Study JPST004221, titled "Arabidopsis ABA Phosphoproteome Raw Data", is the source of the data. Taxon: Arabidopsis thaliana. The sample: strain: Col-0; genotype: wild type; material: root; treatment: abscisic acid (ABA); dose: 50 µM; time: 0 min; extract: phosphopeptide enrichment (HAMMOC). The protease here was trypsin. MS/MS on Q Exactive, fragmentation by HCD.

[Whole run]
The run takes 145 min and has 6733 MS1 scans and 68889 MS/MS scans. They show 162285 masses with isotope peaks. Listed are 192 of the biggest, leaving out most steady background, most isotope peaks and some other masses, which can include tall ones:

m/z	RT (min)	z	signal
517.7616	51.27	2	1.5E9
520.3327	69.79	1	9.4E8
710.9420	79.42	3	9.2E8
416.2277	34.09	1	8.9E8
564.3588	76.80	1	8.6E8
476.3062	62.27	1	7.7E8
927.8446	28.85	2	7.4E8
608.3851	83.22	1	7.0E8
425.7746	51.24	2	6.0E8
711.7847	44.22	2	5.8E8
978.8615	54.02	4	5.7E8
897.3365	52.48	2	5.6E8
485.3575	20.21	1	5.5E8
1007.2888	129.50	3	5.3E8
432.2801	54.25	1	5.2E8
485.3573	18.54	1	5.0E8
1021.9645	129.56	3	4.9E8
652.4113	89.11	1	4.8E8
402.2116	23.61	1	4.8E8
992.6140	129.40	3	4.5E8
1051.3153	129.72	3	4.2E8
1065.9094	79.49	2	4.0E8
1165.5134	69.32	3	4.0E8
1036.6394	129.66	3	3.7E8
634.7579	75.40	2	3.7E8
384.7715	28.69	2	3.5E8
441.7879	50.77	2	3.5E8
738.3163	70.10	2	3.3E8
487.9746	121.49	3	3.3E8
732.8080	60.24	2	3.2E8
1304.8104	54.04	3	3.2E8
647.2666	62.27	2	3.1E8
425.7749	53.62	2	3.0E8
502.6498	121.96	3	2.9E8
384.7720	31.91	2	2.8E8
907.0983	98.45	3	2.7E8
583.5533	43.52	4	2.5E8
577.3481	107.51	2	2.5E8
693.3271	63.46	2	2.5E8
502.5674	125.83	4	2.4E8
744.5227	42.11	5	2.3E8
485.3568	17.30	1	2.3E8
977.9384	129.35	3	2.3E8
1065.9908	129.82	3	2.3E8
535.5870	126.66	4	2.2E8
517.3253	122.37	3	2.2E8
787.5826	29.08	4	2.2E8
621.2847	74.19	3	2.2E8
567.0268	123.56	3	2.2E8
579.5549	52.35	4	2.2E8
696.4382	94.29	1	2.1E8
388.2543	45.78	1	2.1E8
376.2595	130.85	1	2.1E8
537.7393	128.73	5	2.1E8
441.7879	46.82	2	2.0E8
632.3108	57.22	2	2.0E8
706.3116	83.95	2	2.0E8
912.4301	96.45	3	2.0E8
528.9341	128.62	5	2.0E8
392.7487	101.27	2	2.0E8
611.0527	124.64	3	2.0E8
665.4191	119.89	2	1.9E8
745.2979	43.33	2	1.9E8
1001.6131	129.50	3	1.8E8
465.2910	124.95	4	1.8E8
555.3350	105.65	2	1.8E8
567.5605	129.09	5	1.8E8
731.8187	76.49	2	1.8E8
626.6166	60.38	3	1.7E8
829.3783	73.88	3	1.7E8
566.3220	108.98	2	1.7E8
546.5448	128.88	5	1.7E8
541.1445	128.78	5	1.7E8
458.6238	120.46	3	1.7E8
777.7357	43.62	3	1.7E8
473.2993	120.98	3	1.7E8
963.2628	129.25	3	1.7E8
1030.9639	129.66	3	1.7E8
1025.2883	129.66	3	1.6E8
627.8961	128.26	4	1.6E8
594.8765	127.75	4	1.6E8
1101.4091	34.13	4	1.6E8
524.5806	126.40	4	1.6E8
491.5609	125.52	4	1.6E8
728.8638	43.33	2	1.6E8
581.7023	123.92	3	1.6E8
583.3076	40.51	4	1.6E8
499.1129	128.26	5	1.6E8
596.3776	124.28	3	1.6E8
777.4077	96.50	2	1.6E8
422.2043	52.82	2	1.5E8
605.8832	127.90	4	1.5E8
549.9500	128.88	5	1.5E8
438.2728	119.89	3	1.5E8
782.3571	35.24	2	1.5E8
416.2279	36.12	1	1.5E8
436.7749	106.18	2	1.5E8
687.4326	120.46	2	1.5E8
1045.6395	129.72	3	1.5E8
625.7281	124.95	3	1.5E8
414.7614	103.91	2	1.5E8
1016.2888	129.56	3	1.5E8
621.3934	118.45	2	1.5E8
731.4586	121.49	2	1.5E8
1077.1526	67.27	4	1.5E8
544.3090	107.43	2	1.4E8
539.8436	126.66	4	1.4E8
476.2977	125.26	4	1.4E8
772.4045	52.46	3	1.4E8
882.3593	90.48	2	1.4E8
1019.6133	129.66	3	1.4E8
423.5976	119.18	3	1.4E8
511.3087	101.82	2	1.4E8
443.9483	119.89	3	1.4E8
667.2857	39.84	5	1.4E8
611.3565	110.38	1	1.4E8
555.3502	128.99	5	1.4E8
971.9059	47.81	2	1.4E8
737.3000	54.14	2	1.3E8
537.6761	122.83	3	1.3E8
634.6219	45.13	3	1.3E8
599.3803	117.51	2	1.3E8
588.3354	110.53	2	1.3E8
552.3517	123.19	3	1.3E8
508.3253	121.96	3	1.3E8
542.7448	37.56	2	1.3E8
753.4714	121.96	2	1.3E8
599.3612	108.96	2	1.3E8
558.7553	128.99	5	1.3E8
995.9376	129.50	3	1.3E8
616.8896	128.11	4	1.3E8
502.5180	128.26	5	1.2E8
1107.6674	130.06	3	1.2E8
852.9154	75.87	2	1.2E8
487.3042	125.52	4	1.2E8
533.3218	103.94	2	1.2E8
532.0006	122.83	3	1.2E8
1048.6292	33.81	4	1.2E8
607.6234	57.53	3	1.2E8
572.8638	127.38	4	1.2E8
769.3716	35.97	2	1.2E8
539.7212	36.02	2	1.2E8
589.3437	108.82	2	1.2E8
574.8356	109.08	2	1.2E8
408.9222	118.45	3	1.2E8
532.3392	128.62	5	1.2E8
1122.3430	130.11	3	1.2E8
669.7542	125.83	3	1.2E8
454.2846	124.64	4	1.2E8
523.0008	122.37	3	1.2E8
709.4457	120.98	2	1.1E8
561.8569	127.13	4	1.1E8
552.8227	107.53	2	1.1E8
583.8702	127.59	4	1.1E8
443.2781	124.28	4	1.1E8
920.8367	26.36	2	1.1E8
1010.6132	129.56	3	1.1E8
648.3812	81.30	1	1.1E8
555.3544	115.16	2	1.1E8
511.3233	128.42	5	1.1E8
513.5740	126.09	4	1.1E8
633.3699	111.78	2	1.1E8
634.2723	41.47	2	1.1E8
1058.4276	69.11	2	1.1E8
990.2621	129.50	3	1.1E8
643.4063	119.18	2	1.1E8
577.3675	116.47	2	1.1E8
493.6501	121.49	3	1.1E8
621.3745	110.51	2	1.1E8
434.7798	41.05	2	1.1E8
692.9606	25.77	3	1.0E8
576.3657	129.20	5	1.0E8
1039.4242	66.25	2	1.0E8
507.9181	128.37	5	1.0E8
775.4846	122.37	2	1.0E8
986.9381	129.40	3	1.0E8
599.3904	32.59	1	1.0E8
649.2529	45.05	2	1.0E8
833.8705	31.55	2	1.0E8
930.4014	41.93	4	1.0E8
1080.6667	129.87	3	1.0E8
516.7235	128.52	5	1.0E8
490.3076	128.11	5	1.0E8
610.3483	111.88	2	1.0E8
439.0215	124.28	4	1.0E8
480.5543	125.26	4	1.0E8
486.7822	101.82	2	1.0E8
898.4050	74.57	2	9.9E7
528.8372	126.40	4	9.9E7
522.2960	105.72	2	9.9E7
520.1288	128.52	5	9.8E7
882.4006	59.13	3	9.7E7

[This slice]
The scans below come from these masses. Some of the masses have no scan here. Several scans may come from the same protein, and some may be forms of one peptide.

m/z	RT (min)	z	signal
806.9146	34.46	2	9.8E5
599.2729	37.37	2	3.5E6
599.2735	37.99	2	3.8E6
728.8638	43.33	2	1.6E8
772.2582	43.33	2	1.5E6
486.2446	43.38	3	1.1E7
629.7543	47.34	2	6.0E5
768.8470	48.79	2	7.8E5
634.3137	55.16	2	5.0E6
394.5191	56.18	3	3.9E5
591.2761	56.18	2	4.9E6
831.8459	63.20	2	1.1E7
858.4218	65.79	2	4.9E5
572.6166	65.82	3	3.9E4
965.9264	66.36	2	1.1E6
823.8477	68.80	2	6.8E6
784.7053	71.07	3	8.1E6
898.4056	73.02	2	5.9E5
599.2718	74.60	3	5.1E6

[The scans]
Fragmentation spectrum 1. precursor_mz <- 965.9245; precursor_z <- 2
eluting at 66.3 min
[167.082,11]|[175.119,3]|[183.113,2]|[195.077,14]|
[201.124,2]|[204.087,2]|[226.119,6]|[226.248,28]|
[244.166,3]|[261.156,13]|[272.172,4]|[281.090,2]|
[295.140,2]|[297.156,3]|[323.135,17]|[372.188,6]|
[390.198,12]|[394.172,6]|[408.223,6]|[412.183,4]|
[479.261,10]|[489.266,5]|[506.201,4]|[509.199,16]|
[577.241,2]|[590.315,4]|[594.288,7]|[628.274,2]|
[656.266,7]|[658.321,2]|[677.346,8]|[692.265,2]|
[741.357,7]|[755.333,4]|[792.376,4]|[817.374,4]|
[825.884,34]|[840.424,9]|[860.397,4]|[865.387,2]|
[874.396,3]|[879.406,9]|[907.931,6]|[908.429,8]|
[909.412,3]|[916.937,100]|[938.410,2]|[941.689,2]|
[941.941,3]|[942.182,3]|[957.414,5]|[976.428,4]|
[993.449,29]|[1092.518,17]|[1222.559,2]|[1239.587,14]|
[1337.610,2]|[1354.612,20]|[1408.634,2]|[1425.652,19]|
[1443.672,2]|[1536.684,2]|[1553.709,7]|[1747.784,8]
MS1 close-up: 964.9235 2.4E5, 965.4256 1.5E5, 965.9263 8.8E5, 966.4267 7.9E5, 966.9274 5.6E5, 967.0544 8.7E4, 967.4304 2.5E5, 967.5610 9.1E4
Ranking: {"IS[+79.9663]PQADFVNSDSTVENK": "firm"}
Explained peaks: b2-98 183.113; int. TV 201.124; int. PQ 226.119; y2 261.156; b2 281.090; int. PQA 297.156; y3-18 372.188; y3 390.198; b4-98 408.223; int. PQAD 412.183; b5-98 479.261; y4 489.266; b4 506.201; b5 577.241; y5 590.315; b6-98 594.288; int. PQADFV 658.321; y6 677.346; b6 692.265; b7-98 741.357; y7 792.376; y15-17^2+ 817.374; y15^2+ 825.884; b8-98 840.424; y16-98^2+ 860.397; y8 879.406; p-98^2+ 916.937; b8 938.410; p-17^2+ 957.414; y9-17 976.428; y9 993.449; y10 1092.518; y11-17 1222.559; y11 1239.587; y12 1354.612; y13-17 1408.634; y13 1425.652; b14-98 1443.672; y14-17 1536.684; y14 1553.709

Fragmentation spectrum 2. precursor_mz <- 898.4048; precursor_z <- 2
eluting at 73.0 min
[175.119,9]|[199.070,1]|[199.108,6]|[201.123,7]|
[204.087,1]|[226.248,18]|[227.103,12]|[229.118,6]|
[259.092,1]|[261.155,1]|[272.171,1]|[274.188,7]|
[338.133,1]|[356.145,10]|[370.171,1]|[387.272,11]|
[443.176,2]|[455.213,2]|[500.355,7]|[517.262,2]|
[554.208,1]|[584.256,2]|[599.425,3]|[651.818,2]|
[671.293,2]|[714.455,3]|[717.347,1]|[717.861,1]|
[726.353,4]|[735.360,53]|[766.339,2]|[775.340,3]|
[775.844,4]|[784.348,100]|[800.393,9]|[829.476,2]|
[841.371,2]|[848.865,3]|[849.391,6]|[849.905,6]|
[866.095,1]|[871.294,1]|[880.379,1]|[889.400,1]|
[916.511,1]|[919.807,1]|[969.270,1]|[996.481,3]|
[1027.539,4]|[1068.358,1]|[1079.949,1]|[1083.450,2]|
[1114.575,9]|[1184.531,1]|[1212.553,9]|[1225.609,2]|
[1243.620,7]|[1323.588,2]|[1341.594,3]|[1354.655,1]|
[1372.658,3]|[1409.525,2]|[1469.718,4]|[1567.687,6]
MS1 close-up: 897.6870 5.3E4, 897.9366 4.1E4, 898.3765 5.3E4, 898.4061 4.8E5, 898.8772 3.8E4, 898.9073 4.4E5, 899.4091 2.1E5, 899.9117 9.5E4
Ranking: {"VEPEESES[+79.9663]DDVIIVR": "fair", "VEPEES[+79.9663]ESDDVIIVR": "speculative"}
Explained peaks for the leading candidate: y1 175.119; int. EP-28 199.108; a2 201.123; int. EP 227.103; b2 229.118; int. EE 259.092; y2 274.188; int. EPE-18 338.133; int. EPE 356.145; y3 387.272; int. PEES 443.176; b4 455.213; y4 500.355; b5 584.256; y5 599.425; b6 671.293; y6 714.455; y13-98^2+ 735.360; y13-18^2+ 775.340; y13-18^2+ isotope 775.844; y13^2+ 784.348; y7 829.476; y14^2+ 848.865; p-18^2+ 889.400; y8 996.481; y9-98 1027.539; y10-98 1114.575; y10 1212.553; y11-98 1243.620; y11-18 1323.588; y11 1341.594; y12-98 1372.658; b12 1409.525; y13-98 1469.718; y13 1567.687

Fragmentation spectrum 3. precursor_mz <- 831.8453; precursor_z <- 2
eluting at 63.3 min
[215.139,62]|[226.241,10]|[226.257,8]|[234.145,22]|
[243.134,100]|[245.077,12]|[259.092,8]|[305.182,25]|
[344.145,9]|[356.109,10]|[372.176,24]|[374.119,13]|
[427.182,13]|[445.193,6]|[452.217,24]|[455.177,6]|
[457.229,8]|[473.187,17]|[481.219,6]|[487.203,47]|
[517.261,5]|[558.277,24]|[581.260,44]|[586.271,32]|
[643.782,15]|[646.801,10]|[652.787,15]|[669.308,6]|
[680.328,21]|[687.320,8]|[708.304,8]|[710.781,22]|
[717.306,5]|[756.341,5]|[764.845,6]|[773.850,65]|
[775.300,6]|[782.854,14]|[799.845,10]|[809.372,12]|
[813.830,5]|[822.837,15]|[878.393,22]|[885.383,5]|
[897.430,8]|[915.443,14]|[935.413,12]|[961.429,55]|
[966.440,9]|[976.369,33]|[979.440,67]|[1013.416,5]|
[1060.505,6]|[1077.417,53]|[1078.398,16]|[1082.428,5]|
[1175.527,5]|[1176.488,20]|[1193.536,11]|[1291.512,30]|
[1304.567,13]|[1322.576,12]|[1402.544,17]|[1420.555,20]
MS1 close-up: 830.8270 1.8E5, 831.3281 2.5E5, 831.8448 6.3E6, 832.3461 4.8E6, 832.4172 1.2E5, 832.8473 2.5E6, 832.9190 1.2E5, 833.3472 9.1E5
Ranking: {"IEEDVTS[+79.9663]EVEM[+15.9949]ASK": "firm"}
Explained peaks: a2 215.139; y2 234.145; b2 243.134; int. ED 245.077; int. EE 259.092; y3 305.182; int. EDV 344.145; int. EED-18 356.109; b3 372.176; int. EED 374.119; int. EDVT 445.193; y4 452.217; int. EEDV 473.187; b4 487.203; y5-64 517.261; a5 558.277; y5 581.260; b5 586.271; b6-18 669.308; y6 680.328; b6 687.320; y12^2+ 710.781; b7-98 756.341; y13^2+ 775.300; p-98^2+ 782.854; p-64^2+ 799.845; y7 809.372; p-18^2+ 822.837; y8-98 878.393; b8-98 885.383; y8 976.369; y9-98 979.440; y9-64 1013.416; y9 1077.417; b9 1082.428; y10 1176.488; y11-98 1193.536; y11 1291.512; y12-98 1322.576; y12-18 1402.544; y12 1420.555

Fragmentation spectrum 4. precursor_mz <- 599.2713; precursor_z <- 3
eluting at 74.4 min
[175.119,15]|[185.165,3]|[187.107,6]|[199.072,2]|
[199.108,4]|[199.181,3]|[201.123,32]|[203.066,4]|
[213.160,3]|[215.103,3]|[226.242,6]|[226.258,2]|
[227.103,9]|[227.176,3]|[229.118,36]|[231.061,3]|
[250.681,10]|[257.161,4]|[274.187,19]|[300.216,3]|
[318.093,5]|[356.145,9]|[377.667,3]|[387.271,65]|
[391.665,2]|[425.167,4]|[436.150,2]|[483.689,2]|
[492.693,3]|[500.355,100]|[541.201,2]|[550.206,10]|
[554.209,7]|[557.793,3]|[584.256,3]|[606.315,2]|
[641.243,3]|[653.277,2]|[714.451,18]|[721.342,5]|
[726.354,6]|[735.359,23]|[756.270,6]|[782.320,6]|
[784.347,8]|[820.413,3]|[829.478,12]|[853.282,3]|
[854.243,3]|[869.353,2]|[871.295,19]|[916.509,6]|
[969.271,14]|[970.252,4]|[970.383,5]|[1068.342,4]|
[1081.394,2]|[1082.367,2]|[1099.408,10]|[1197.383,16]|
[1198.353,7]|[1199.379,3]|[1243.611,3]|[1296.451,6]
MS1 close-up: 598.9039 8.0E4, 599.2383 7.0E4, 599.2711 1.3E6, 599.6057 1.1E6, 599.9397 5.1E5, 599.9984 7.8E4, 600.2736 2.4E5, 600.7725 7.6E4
Ranking: {"VEPEES[+79.9663]ESDDVIIVR": "firm"}
Explained peaks: y1 175.119; int. VI-28 185.165; int. DV-28 187.107; int. EP-28 199.108; int. II-28 199.181; a2 201.123; int. SD 203.066; int. VI 213.160; int. DV 215.103; int. EP 227.103; int. II 227.176; b2 229.118; int. DD 231.061; y4^2+ 250.681; y2-17 257.161; y2 274.187; y5^2+ 300.216; int. SDD 318.093; int. EPE 356.145; y3 387.271; y4 500.355; y10-98^2+ 557.793; b5 584.256; b6-98 653.277; y6 714.451; y13-98^2+ 735.359; b7-98 782.320; y13^2+ 784.347; y7 829.478; b8-98 869.353; y8 916.509; b10-98 1099.408; b10 1197.383; y11-98 1243.611; b11 1296.451

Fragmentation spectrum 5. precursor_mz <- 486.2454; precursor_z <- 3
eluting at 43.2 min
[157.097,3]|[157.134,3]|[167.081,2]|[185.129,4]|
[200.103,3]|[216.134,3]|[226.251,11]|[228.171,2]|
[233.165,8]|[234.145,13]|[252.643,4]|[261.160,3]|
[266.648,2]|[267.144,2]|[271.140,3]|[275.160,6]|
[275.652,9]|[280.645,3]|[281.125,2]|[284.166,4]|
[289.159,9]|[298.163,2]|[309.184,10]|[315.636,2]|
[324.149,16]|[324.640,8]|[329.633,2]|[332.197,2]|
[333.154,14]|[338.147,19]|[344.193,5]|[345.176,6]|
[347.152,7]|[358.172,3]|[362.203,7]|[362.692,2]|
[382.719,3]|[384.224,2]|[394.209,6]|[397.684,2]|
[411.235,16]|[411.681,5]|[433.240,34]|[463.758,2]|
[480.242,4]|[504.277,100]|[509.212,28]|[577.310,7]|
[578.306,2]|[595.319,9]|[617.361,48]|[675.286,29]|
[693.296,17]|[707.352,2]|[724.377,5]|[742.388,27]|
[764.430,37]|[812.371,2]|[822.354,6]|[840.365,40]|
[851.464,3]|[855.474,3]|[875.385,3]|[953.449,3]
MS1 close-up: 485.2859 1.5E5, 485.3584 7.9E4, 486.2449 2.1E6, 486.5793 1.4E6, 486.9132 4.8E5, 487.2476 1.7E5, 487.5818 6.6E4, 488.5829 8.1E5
Ranking: {"KVS[+79.9663]NPSFIAAQSK": "firm"}
Explained peaks: int. IA-28 157.134; int. IA 185.129; int. AQ 200.103; y2-18 216.134; b2 228.171; int. FI-28 233.165; y2 234.145; y5^2+ 252.643; int. FI 261.160; int. AAQ 271.140; b6-98^2+ 298.163; y6^2+ 309.184; int. FIA 332.197; b6-18^2+ 338.147; y3-18 344.193; y3-17 345.176; b6^2+ 347.152; int. AAQS 358.172; y3 362.203; y7^2+ 382.719; int. IAAQ 384.224; b4-98 411.235; b7-18^2+ 411.681; y4 433.240; b9-98^2+ 463.758; p-18^3+ 480.242; y5 504.277; b4 509.212; b6-98 595.319; y6 617.361; b6-18 675.286; b6 693.296; b7-98 742.388; y7 764.430; a7 812.371; b7-18 822.354; b7 840.365; y8 851.464; b8-98 855.474; b8 953.449

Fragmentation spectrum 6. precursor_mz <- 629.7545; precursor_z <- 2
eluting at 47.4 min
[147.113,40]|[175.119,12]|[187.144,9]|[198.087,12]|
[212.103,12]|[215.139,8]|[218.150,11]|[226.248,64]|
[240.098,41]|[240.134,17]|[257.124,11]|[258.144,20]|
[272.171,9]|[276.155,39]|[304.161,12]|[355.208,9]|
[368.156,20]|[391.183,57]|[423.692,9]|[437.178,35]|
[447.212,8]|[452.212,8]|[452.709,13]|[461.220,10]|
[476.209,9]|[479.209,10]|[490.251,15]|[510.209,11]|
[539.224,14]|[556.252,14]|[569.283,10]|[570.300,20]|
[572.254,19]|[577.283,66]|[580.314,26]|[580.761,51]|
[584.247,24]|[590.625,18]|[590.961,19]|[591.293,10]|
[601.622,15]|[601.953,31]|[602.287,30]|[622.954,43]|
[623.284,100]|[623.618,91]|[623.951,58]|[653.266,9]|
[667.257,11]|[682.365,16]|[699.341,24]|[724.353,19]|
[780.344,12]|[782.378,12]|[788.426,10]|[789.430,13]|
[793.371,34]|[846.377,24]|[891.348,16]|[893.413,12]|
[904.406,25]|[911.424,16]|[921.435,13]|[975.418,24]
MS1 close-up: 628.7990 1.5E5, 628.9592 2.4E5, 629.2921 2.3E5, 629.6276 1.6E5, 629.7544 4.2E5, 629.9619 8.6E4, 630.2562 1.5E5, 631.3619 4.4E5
Ranking: {"[-17.0265]-QQQS[+79.9663]FSVDEK": "firm"}
Explained peaks: y1 147.113; a2 212.103; b2 240.098; y2-18 258.144; y2 276.155; b3 368.156; y3 391.183; b4-98 437.178; y8-98^2+ 461.220; y4 490.251; y8^2+ 510.209; y5 577.283; p-98^2+ 580.761; b5-98 584.247; y6 724.353; y7-98 793.371; y7 891.348; y8-98 921.435

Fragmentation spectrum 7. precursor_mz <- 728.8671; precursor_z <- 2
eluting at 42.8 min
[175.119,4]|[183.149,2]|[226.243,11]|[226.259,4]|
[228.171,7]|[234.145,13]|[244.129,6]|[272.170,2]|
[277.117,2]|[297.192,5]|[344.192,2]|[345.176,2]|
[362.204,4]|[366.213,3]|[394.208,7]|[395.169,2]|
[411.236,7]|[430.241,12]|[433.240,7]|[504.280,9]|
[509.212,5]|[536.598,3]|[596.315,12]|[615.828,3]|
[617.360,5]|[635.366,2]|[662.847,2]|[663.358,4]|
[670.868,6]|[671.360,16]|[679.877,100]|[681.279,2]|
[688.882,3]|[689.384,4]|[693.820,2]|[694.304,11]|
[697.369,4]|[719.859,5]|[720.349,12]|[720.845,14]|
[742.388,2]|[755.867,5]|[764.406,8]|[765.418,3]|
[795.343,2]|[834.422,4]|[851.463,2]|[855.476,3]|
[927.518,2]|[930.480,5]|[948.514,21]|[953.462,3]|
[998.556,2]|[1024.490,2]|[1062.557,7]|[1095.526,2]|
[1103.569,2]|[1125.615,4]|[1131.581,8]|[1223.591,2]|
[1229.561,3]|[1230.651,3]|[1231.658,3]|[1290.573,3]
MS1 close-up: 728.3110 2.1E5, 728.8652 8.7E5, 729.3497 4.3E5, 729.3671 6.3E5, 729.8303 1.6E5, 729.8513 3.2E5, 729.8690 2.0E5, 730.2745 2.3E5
The same neutral mass as scan 5, at another charge and at about the same time. Shared peaks include that scan's b2, b4, y2, y3, y4, y5, y6 and y8.
Ranking: {"KVS[+79.9663]NPSFIAAQSK": "firm"}
Explained peaks: b2 228.171; y2 234.145; b3-98 297.192; y3-18 344.192; y3-17 345.176; y3 362.204; b3 395.169; b4-98 411.236; y4 433.240; y5 504.280; b4 509.212; y12-98^2+ 615.828; y6 617.360; p-98^2+ 679.877; p-18^2+ 719.859; p-17^2+ 720.349; p-17^2+ isotope 720.845; b7-98 742.388; y8 851.463; b8-98 855.476; y9 948.514; b9 1024.490; y10 1062.557; b10 1095.526; b11-98 1125.615; y11-98 1131.581; b11 1223.591; y11 1229.561; y12-98 1230.651; y12-98 isotope 1231.658

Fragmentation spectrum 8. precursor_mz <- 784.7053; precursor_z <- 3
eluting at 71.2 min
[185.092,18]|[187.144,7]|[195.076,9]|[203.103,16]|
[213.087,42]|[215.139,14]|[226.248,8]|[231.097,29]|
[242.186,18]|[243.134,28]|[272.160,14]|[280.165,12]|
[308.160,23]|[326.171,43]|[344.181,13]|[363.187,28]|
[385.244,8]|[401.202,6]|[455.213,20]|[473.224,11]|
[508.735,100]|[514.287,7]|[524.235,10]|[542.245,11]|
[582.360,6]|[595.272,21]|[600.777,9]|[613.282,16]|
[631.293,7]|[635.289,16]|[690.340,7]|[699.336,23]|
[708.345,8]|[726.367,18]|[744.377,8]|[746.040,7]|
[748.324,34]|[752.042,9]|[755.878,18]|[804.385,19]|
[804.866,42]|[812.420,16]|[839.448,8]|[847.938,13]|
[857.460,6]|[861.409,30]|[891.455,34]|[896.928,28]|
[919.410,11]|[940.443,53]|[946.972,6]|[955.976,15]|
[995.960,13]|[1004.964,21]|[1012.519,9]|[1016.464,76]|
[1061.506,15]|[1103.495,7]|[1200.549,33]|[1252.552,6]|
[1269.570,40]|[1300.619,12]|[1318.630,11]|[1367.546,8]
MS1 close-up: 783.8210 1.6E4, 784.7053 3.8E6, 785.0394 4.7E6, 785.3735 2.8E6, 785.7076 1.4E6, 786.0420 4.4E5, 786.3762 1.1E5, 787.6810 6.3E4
Ranking: {"ETLESALLKS[+79.9663]PSPDNNNVSEK": "firm"}
Explained peaks: int. PS 185.092; int. TL-28 187.144; a2 203.103; b2-18 213.087; int. TL 215.139; b2 231.097; int. LK 242.186; int. LE 243.134; int. SAL 272.160; b3-18 326.171; b3 344.181; y3 363.187; int. SALL 385.244; int. LESA 401.202; b4-18 455.213; b4 473.224; y9^2+ 508.735; b5-18 542.245; y11^2+ 600.777; b6-18 613.282; b6 631.293; y12-98^2+ 635.289; y6 690.340; y13-98^2+ 699.336; b13-18^2+ 708.345; b7-18 726.367; b7 744.377; y13^2+ 748.324; p-98^3+ 752.042; y14-98^2+ 755.878; y7 804.385; y14^2+ 804.866; y15-98^2+ 812.420; b8-18 839.448; y16-98^2+ 847.938; b8 857.460; y15^2+ 861.409; y17-98^2+ 891.455; y16^2+ 896.928; y8 919.410; y17^2+ 940.443; y18-98^2+ 955.976; y18-18^2+ 995.960; y18^2+ 1004.964; y19-98^2+ 1012.519; y9 1016.464; y19^2+ 1061.506; y10 1103.495; y11 1200.549; y12-98 1269.570; b12-18 1318.630; y12 1367.546

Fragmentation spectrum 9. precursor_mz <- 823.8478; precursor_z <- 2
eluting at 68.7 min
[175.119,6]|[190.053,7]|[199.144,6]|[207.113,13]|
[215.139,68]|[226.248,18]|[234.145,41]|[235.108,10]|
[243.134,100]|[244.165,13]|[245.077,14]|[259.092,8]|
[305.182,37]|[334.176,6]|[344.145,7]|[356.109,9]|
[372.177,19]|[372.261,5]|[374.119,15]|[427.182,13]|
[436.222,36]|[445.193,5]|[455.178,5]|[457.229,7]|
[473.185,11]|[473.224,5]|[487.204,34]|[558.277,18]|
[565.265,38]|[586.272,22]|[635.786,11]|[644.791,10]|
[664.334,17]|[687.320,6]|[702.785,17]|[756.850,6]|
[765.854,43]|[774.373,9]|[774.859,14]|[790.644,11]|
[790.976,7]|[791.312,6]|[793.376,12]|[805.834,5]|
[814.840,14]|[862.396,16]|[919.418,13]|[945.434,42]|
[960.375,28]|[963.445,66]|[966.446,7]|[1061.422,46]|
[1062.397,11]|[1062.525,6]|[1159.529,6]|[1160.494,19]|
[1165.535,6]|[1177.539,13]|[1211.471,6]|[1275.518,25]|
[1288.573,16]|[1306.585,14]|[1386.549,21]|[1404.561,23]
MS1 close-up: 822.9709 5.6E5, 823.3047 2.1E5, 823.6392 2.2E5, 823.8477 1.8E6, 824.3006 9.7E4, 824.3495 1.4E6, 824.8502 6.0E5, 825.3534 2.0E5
Compared with scan 3, this peptide measures about 15.99 Da lighter. Shared peaks include scan 3's b2, b3, b4, b5, b6, y2 and y3. Shifted by that mass: that scan's y4 to 436.222, y5 to 565.265, y6 to 664.334, y7 to 793.376, y8 to 960.375.
Ranking: {"IEEDVTS[+79.9663]EVEMASK": "firm"}
Explained peaks: a2 215.139; y2 234.145; b2 243.134; int. ED 245.077; int. EE 259.092; y3 305.182; int. EDV 344.145; int. EED-18 356.109; b3 372.177; int. EED 374.119; y4 436.222; int. EDVT 445.193; int. EEDV 473.185; b4 487.204; a5 558.277; y5 565.265; b5 586.272; y6 664.334; b6 687.320; y12^2+ 702.785; p-98^2+ 774.859; y7 793.376; p-18^2+ 814.840; y8-98 862.396; y8 960.375; y9-98 963.445; y9 1061.422; y10 1160.494; y11-98 1177.539; b10 1211.471; y11 1275.518; y12-98 1306.585; y12-18 1386.549; y12 1404.561

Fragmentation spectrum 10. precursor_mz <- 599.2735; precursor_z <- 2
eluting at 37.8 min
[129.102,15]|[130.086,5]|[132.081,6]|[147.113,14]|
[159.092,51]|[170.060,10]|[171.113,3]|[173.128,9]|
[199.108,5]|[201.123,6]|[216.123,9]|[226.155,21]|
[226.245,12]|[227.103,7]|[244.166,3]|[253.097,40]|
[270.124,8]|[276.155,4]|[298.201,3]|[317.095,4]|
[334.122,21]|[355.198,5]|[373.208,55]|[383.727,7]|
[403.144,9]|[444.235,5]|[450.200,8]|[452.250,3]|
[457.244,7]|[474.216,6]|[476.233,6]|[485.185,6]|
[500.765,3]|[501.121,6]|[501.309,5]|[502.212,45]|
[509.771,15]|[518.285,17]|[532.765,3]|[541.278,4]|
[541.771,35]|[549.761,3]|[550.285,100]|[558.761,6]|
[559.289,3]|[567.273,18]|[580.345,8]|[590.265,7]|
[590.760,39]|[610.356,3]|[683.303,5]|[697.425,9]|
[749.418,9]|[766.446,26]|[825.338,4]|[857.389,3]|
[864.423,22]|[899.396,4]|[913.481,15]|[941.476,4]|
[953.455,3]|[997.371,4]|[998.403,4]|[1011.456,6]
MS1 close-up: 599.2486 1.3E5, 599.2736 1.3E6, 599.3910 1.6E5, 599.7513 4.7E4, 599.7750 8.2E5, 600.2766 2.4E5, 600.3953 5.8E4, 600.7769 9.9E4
Ranking: {"WM[+15.9949]S[+79.9663]VPKPEK": "firm"}
Explained peaks: y1-18 129.102; y1-17 130.086; y1 147.113; immonium W 159.092; int. PE-28 199.108; int. PK 226.155; int. PE 227.103; b2-64 270.124; y2 276.155; b2 334.122; y3-18 355.198; y3 373.208; y7-98^2+ 383.727; b3-98 403.144; int. PKPE 452.250; y8-98^2+ 457.244; b3 501.121; y4 501.309; b4-98 502.212; p-98^2+ 550.285; p-64^2+ 567.273; y5-18 580.345; p-18^2+ 590.265; p-17^2+ 590.760; y6 697.425; y7-98 766.446; b6 825.338; y7 864.423; y8-98 913.481; b8-98 953.455; y8 1011.456

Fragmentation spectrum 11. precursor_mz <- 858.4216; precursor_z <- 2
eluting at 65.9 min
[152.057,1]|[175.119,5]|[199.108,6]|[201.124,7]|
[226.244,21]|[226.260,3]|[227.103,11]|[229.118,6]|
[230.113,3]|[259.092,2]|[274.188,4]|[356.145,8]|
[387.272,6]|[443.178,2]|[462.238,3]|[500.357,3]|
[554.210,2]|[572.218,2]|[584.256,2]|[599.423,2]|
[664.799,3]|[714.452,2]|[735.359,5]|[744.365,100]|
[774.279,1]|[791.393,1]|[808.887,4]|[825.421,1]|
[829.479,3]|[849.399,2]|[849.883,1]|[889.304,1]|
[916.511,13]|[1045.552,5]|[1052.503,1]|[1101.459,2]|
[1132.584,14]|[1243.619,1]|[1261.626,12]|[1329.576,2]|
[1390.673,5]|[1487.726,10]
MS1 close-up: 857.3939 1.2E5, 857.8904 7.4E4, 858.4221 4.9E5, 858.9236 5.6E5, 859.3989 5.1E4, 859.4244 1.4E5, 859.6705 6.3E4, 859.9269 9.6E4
Against scan 4, this peptide measures about 79.96 Da lighter. The peaks in common include scan 4's b5, y1, y2, y3, y4, y6, y7 and y8. Moved by the same mass, divided by the ion's charge: scan 4's y13^2+ to 744.365.
Ranking: {"VEPEESESDDVIIVR": "firm"}
Explained peaks: y1 175.119; int. EP-28 199.108; a2 201.124; int. EP 227.103; b2 229.118; int. EE 259.092; y2 274.188; int. EPE 356.145; y3 387.272; int. PEES 443.178; y4 500.357; int. PEESE 572.218; b5 584.256; y5 599.423; y6 714.452; y13-18^2+ 735.359; y13^2+ 744.365; y14^2+ 808.887; y7 829.479; y8 916.511; y9 1045.552; y10 1132.584; y11-18 1243.619; y11 1261.626; b12 1329.576; y12 1390.673; y13 1487.726

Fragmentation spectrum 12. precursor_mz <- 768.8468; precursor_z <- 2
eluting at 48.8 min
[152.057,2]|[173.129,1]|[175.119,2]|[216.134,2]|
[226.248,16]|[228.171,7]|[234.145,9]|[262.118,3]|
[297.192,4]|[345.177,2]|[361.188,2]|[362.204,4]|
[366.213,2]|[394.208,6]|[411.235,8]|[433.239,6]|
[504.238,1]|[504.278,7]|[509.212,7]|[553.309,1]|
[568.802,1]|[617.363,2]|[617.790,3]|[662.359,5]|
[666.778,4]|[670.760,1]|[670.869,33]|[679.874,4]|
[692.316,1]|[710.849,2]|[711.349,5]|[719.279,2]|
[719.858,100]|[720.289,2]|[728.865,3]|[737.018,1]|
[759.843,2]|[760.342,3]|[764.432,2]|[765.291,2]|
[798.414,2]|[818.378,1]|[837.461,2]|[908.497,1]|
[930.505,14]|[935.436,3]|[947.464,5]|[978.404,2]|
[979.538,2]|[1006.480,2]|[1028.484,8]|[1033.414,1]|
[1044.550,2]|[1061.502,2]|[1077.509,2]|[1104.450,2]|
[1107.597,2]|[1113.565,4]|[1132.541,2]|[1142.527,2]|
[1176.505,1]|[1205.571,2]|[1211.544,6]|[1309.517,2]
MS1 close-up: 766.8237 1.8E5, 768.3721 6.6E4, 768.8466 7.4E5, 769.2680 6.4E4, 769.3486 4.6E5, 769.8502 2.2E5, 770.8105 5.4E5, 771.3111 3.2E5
Compared with scan 7, the neutral mass is about 79.96 Da heavier. Shared peaks include scan 7's b2, b4, y2, y3, y4, y5 and y6. Shifted by that mass: scan 7's b9 to 1104.450, y9 to 1028.484, y10 to 1142.527, y11 to 1309.517.
Ranking: {"KVS[+79.9663]NPS[+79.9663]FIAAQSK": "firm"}
Explained peaks: y2-18 216.134; b2 228.171; y2 234.145; b3-98 297.192; y3-17 345.177; y3 362.204; b4-98 411.235; y4 433.239; y5 504.278; b4 509.212; y6 617.363; p-98^2+ 719.858; p-18^2+ 759.843; p-17^2+ 760.342; y7 764.432; y9-98 930.505; b8-98 935.436; b9-98 1006.480; y9 1028.484; b8 1033.414; y10-98 1044.550; b10-98 1077.509; b9 1104.450; y10 1142.527; b11-98 1205.571; y11-98 1211.544; y11 1309.517

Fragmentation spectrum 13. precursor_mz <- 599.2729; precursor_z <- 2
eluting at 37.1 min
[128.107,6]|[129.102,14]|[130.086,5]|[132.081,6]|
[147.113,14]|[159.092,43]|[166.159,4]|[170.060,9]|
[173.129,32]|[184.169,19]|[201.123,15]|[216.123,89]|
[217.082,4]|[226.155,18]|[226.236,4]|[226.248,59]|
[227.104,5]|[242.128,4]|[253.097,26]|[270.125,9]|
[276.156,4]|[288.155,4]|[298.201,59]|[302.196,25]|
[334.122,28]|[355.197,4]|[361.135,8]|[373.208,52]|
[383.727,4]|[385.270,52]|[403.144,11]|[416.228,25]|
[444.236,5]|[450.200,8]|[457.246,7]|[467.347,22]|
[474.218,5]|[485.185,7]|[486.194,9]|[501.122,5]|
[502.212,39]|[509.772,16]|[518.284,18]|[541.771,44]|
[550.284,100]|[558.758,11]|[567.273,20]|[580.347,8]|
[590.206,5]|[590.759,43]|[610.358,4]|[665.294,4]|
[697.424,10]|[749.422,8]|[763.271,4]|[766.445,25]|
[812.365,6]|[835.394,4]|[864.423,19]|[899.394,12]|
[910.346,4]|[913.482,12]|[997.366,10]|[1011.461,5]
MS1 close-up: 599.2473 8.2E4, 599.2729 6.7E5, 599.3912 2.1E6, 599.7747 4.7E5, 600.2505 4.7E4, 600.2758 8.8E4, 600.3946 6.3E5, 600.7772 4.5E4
The same precursor as scan 10. Recurring here: that scan's b2, b3, y1, y2, y3, y6, y7 and y8.
Ranking: {"WM[+15.9949]S[+79.9663]VPKPEK": "firm"}
Explained peaks: y1-18 129.102; y1-17 130.086; y1 147.113; immonium W 159.092; b2-64 270.125; y2 276.156; b2 334.122; y3-18 355.197; y3 373.208; y7-98^2+ 383.727; b3-98 403.144; y8-98^2+ 457.246; b3 501.122; b4-98 502.212; p-98^2+ 550.284; p-64^2+ 567.273; y5-18 580.347; p-17^2+ 590.759; y6 697.424; y7-98 766.445; y7 864.423; y8-98 913.482; y8 1011.461

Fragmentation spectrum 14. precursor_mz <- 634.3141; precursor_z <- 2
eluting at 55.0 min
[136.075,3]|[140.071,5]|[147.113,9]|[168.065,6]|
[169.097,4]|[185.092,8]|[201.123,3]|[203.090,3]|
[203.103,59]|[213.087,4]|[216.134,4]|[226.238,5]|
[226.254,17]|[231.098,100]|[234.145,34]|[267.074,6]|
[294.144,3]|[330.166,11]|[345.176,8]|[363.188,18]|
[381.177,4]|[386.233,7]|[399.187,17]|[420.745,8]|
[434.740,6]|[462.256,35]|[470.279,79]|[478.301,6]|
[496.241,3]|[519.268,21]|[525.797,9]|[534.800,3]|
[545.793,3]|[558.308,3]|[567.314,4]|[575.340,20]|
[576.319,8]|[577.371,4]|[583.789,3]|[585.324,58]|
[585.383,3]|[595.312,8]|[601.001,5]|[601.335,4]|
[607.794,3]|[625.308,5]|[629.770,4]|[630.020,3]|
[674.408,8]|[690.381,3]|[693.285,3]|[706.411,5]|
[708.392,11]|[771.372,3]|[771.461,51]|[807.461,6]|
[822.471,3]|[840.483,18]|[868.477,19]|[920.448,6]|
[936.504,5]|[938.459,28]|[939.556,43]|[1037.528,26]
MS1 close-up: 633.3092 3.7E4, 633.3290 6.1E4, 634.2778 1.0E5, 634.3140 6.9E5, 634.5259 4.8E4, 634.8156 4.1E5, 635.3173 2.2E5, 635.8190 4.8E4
Ranking: {"TEVS[+79.9663]PVIVESK": "firm"}
Explained peaks: y1 147.113; a2 203.103; b2-18 213.087; y2-18 216.134; b2 231.098; y2 234.145; int. VS[+79.9663] 267.074; b3 330.166; y3-18 345.176; y3 363.188; y7^2+ 386.233; b4-98 399.187; y8-98^2+ 420.745; y4 462.256; y9-98^2+ 470.279; b5-98 496.241; y9^2+ 519.268; y10-98^2+ 534.800; y5-17 558.308; y5 575.340; y10^2+ 583.789; p-98^2+ 585.324; b6-98 595.312; p-18^2+ 625.308; y6 674.408; b6 693.285; b7-98 708.392; y7 771.461; b8-98 807.461; y8-98 840.483; y8-18 920.448; b9-98 936.504; y8 938.459; y9-98 939.556; y9 1037.528

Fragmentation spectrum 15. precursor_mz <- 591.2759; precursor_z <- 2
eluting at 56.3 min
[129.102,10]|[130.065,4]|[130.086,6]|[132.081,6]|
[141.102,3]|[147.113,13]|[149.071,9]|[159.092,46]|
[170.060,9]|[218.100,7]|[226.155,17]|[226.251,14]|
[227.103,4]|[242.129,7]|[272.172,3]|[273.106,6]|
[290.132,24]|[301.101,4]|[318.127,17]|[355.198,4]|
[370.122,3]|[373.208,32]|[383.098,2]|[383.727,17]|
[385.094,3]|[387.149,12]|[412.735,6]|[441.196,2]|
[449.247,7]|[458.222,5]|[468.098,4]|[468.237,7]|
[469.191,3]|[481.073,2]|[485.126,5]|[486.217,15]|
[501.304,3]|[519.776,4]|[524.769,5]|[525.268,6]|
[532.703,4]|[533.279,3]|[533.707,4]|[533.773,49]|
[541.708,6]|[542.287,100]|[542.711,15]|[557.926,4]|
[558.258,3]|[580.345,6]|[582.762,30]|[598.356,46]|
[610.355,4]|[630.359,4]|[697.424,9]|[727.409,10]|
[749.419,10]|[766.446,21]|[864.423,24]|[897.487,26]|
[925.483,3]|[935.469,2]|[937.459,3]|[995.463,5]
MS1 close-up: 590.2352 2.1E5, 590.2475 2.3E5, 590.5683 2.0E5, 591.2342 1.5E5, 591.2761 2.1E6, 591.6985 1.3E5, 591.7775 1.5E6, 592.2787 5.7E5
Compared with scan 13, the neutral mass is about 15.99 Da lighter. Shared peaks include that scan's y1, y3, y6 and y7. Moved by the same mass: that scan's b2 to 318.127, b3 to 485.126, y8 to 995.463.
Ranking: {"WMS[+79.9663]VPKPEK": "firm"}
Explained peaks: y1-18 129.102; y1-17 130.086; y1 147.113; immonium W 159.092; int. PK 226.155; int. PE 227.103; a2 290.132; b2 318.127; y3-18 355.198; y3 373.208; y7-98^2+ 383.727; b3-98 387.149; y8-98^2+ 449.247; b3 485.126; b4-98 486.217; y4 501.304; p-98^2+ 542.287; y5-18 580.345; p-17^2+ 582.762; y5 598.356; y6 697.424; y7-98 766.446; y7 864.423; y8-98 897.487; b8-98 937.459; y8 995.463

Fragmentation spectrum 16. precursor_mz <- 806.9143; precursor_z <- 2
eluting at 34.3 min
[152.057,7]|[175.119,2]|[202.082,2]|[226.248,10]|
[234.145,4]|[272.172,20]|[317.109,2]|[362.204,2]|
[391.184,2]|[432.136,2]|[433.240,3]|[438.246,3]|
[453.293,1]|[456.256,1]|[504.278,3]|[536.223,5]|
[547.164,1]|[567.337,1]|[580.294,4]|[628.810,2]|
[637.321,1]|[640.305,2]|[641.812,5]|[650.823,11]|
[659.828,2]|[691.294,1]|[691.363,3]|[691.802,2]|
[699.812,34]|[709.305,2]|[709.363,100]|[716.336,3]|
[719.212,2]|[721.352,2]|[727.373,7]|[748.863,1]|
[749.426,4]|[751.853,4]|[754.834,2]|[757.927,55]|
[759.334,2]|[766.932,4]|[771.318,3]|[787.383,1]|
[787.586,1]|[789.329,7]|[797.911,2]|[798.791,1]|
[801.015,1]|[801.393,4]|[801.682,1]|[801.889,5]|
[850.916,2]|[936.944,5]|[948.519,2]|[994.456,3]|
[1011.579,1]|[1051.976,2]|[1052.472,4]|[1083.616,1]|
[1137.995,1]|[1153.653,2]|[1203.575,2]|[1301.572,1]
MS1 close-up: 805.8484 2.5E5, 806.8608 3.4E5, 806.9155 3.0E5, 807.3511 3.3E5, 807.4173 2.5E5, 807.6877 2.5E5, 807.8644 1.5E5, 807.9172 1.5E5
Compared with scan 12, this peptide measures about 76.13 Da heavier. Recurring here: that scan's y2, y3, y4 and y5.
Ranking: {"RKVS[+79.9663]NPSFIAAQSK": "good"}
Explained peaks: y2 234.145; y3 362.204; y4 433.240; b4-98 453.293; y5 504.278; b5-98 567.337; p-98^2+ 757.927; p-18^2+ 797.911; y9 948.519; b9-98 1011.579; b11-98 1153.653
Further peaks fit a co-eluting peptide: SGGDDDGDVVAASASAHHEHIKDE, charge 3, m/z 807.02; its peaks: b3 202.082; b4 317.109; y3 391.184; b5 432.136; b6 547.164; b8 719.212

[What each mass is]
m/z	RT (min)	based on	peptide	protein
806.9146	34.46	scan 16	RKVS[+79.9663]NPSFIAAQSK	IQD32
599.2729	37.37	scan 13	WM[+15.9949]S[+79.9663]VPKPEK	IQD32
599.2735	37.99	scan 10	WM[+15.9949]S[+79.9663]VPKPEK	IQD32
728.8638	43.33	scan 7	KVS[+79.9663]NPSFIAAQSK	IQD32
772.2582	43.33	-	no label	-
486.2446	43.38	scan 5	KVS[+79.9663]NPSFIAAQSK	IQD32
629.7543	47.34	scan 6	[-17.0265]-QQQS[+79.9663]FSVDEK	IQD32
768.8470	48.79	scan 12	KVS[+79.9663]NPS[+79.9663]FIAAQSK	IQD32
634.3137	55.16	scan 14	TEVS[+79.9663]PVIVESK	IQD32
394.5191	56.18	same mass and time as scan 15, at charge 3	WMS[+79.9663]VPKPEK	IQD32
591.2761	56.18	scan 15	WMS[+79.9663]VPKPEK	IQD32
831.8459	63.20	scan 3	IEEDVTS[+79.9663]EVEM[+15.9949]ASK	IQD32
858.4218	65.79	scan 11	VEPEESESDDVIIVR	IQD32
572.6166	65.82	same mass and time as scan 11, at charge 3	VEPEESESDDVIIVR	IQD32
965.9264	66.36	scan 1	IS[+79.9663]PQADFVNSDSTVENK	IQD32
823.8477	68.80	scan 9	IEEDVTS[+79.9663]EVEMASK	IQD32
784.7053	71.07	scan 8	ETLESALLKS[+79.9663]PSPDNNNVSEK	IQD32
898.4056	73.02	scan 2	VEPEESES[+79.9663]DDVIIVR (site uncertain)	IQD32
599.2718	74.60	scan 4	VEPEES[+79.9663]ESDDVIIVR	IQD32

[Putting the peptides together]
- Scans 1, 2, 3, 4, 5, 6, 7, 8, 9, 10, 11, 12, 13, 14, 15 and 16: 9 peptides of Protein IQ-DOMAIN 32 (IQD32, Q9FXI5). These scans cover residues 69-99, 139-149, 174-202, 339-347, 368-384 and 456-469 of its 794 residues.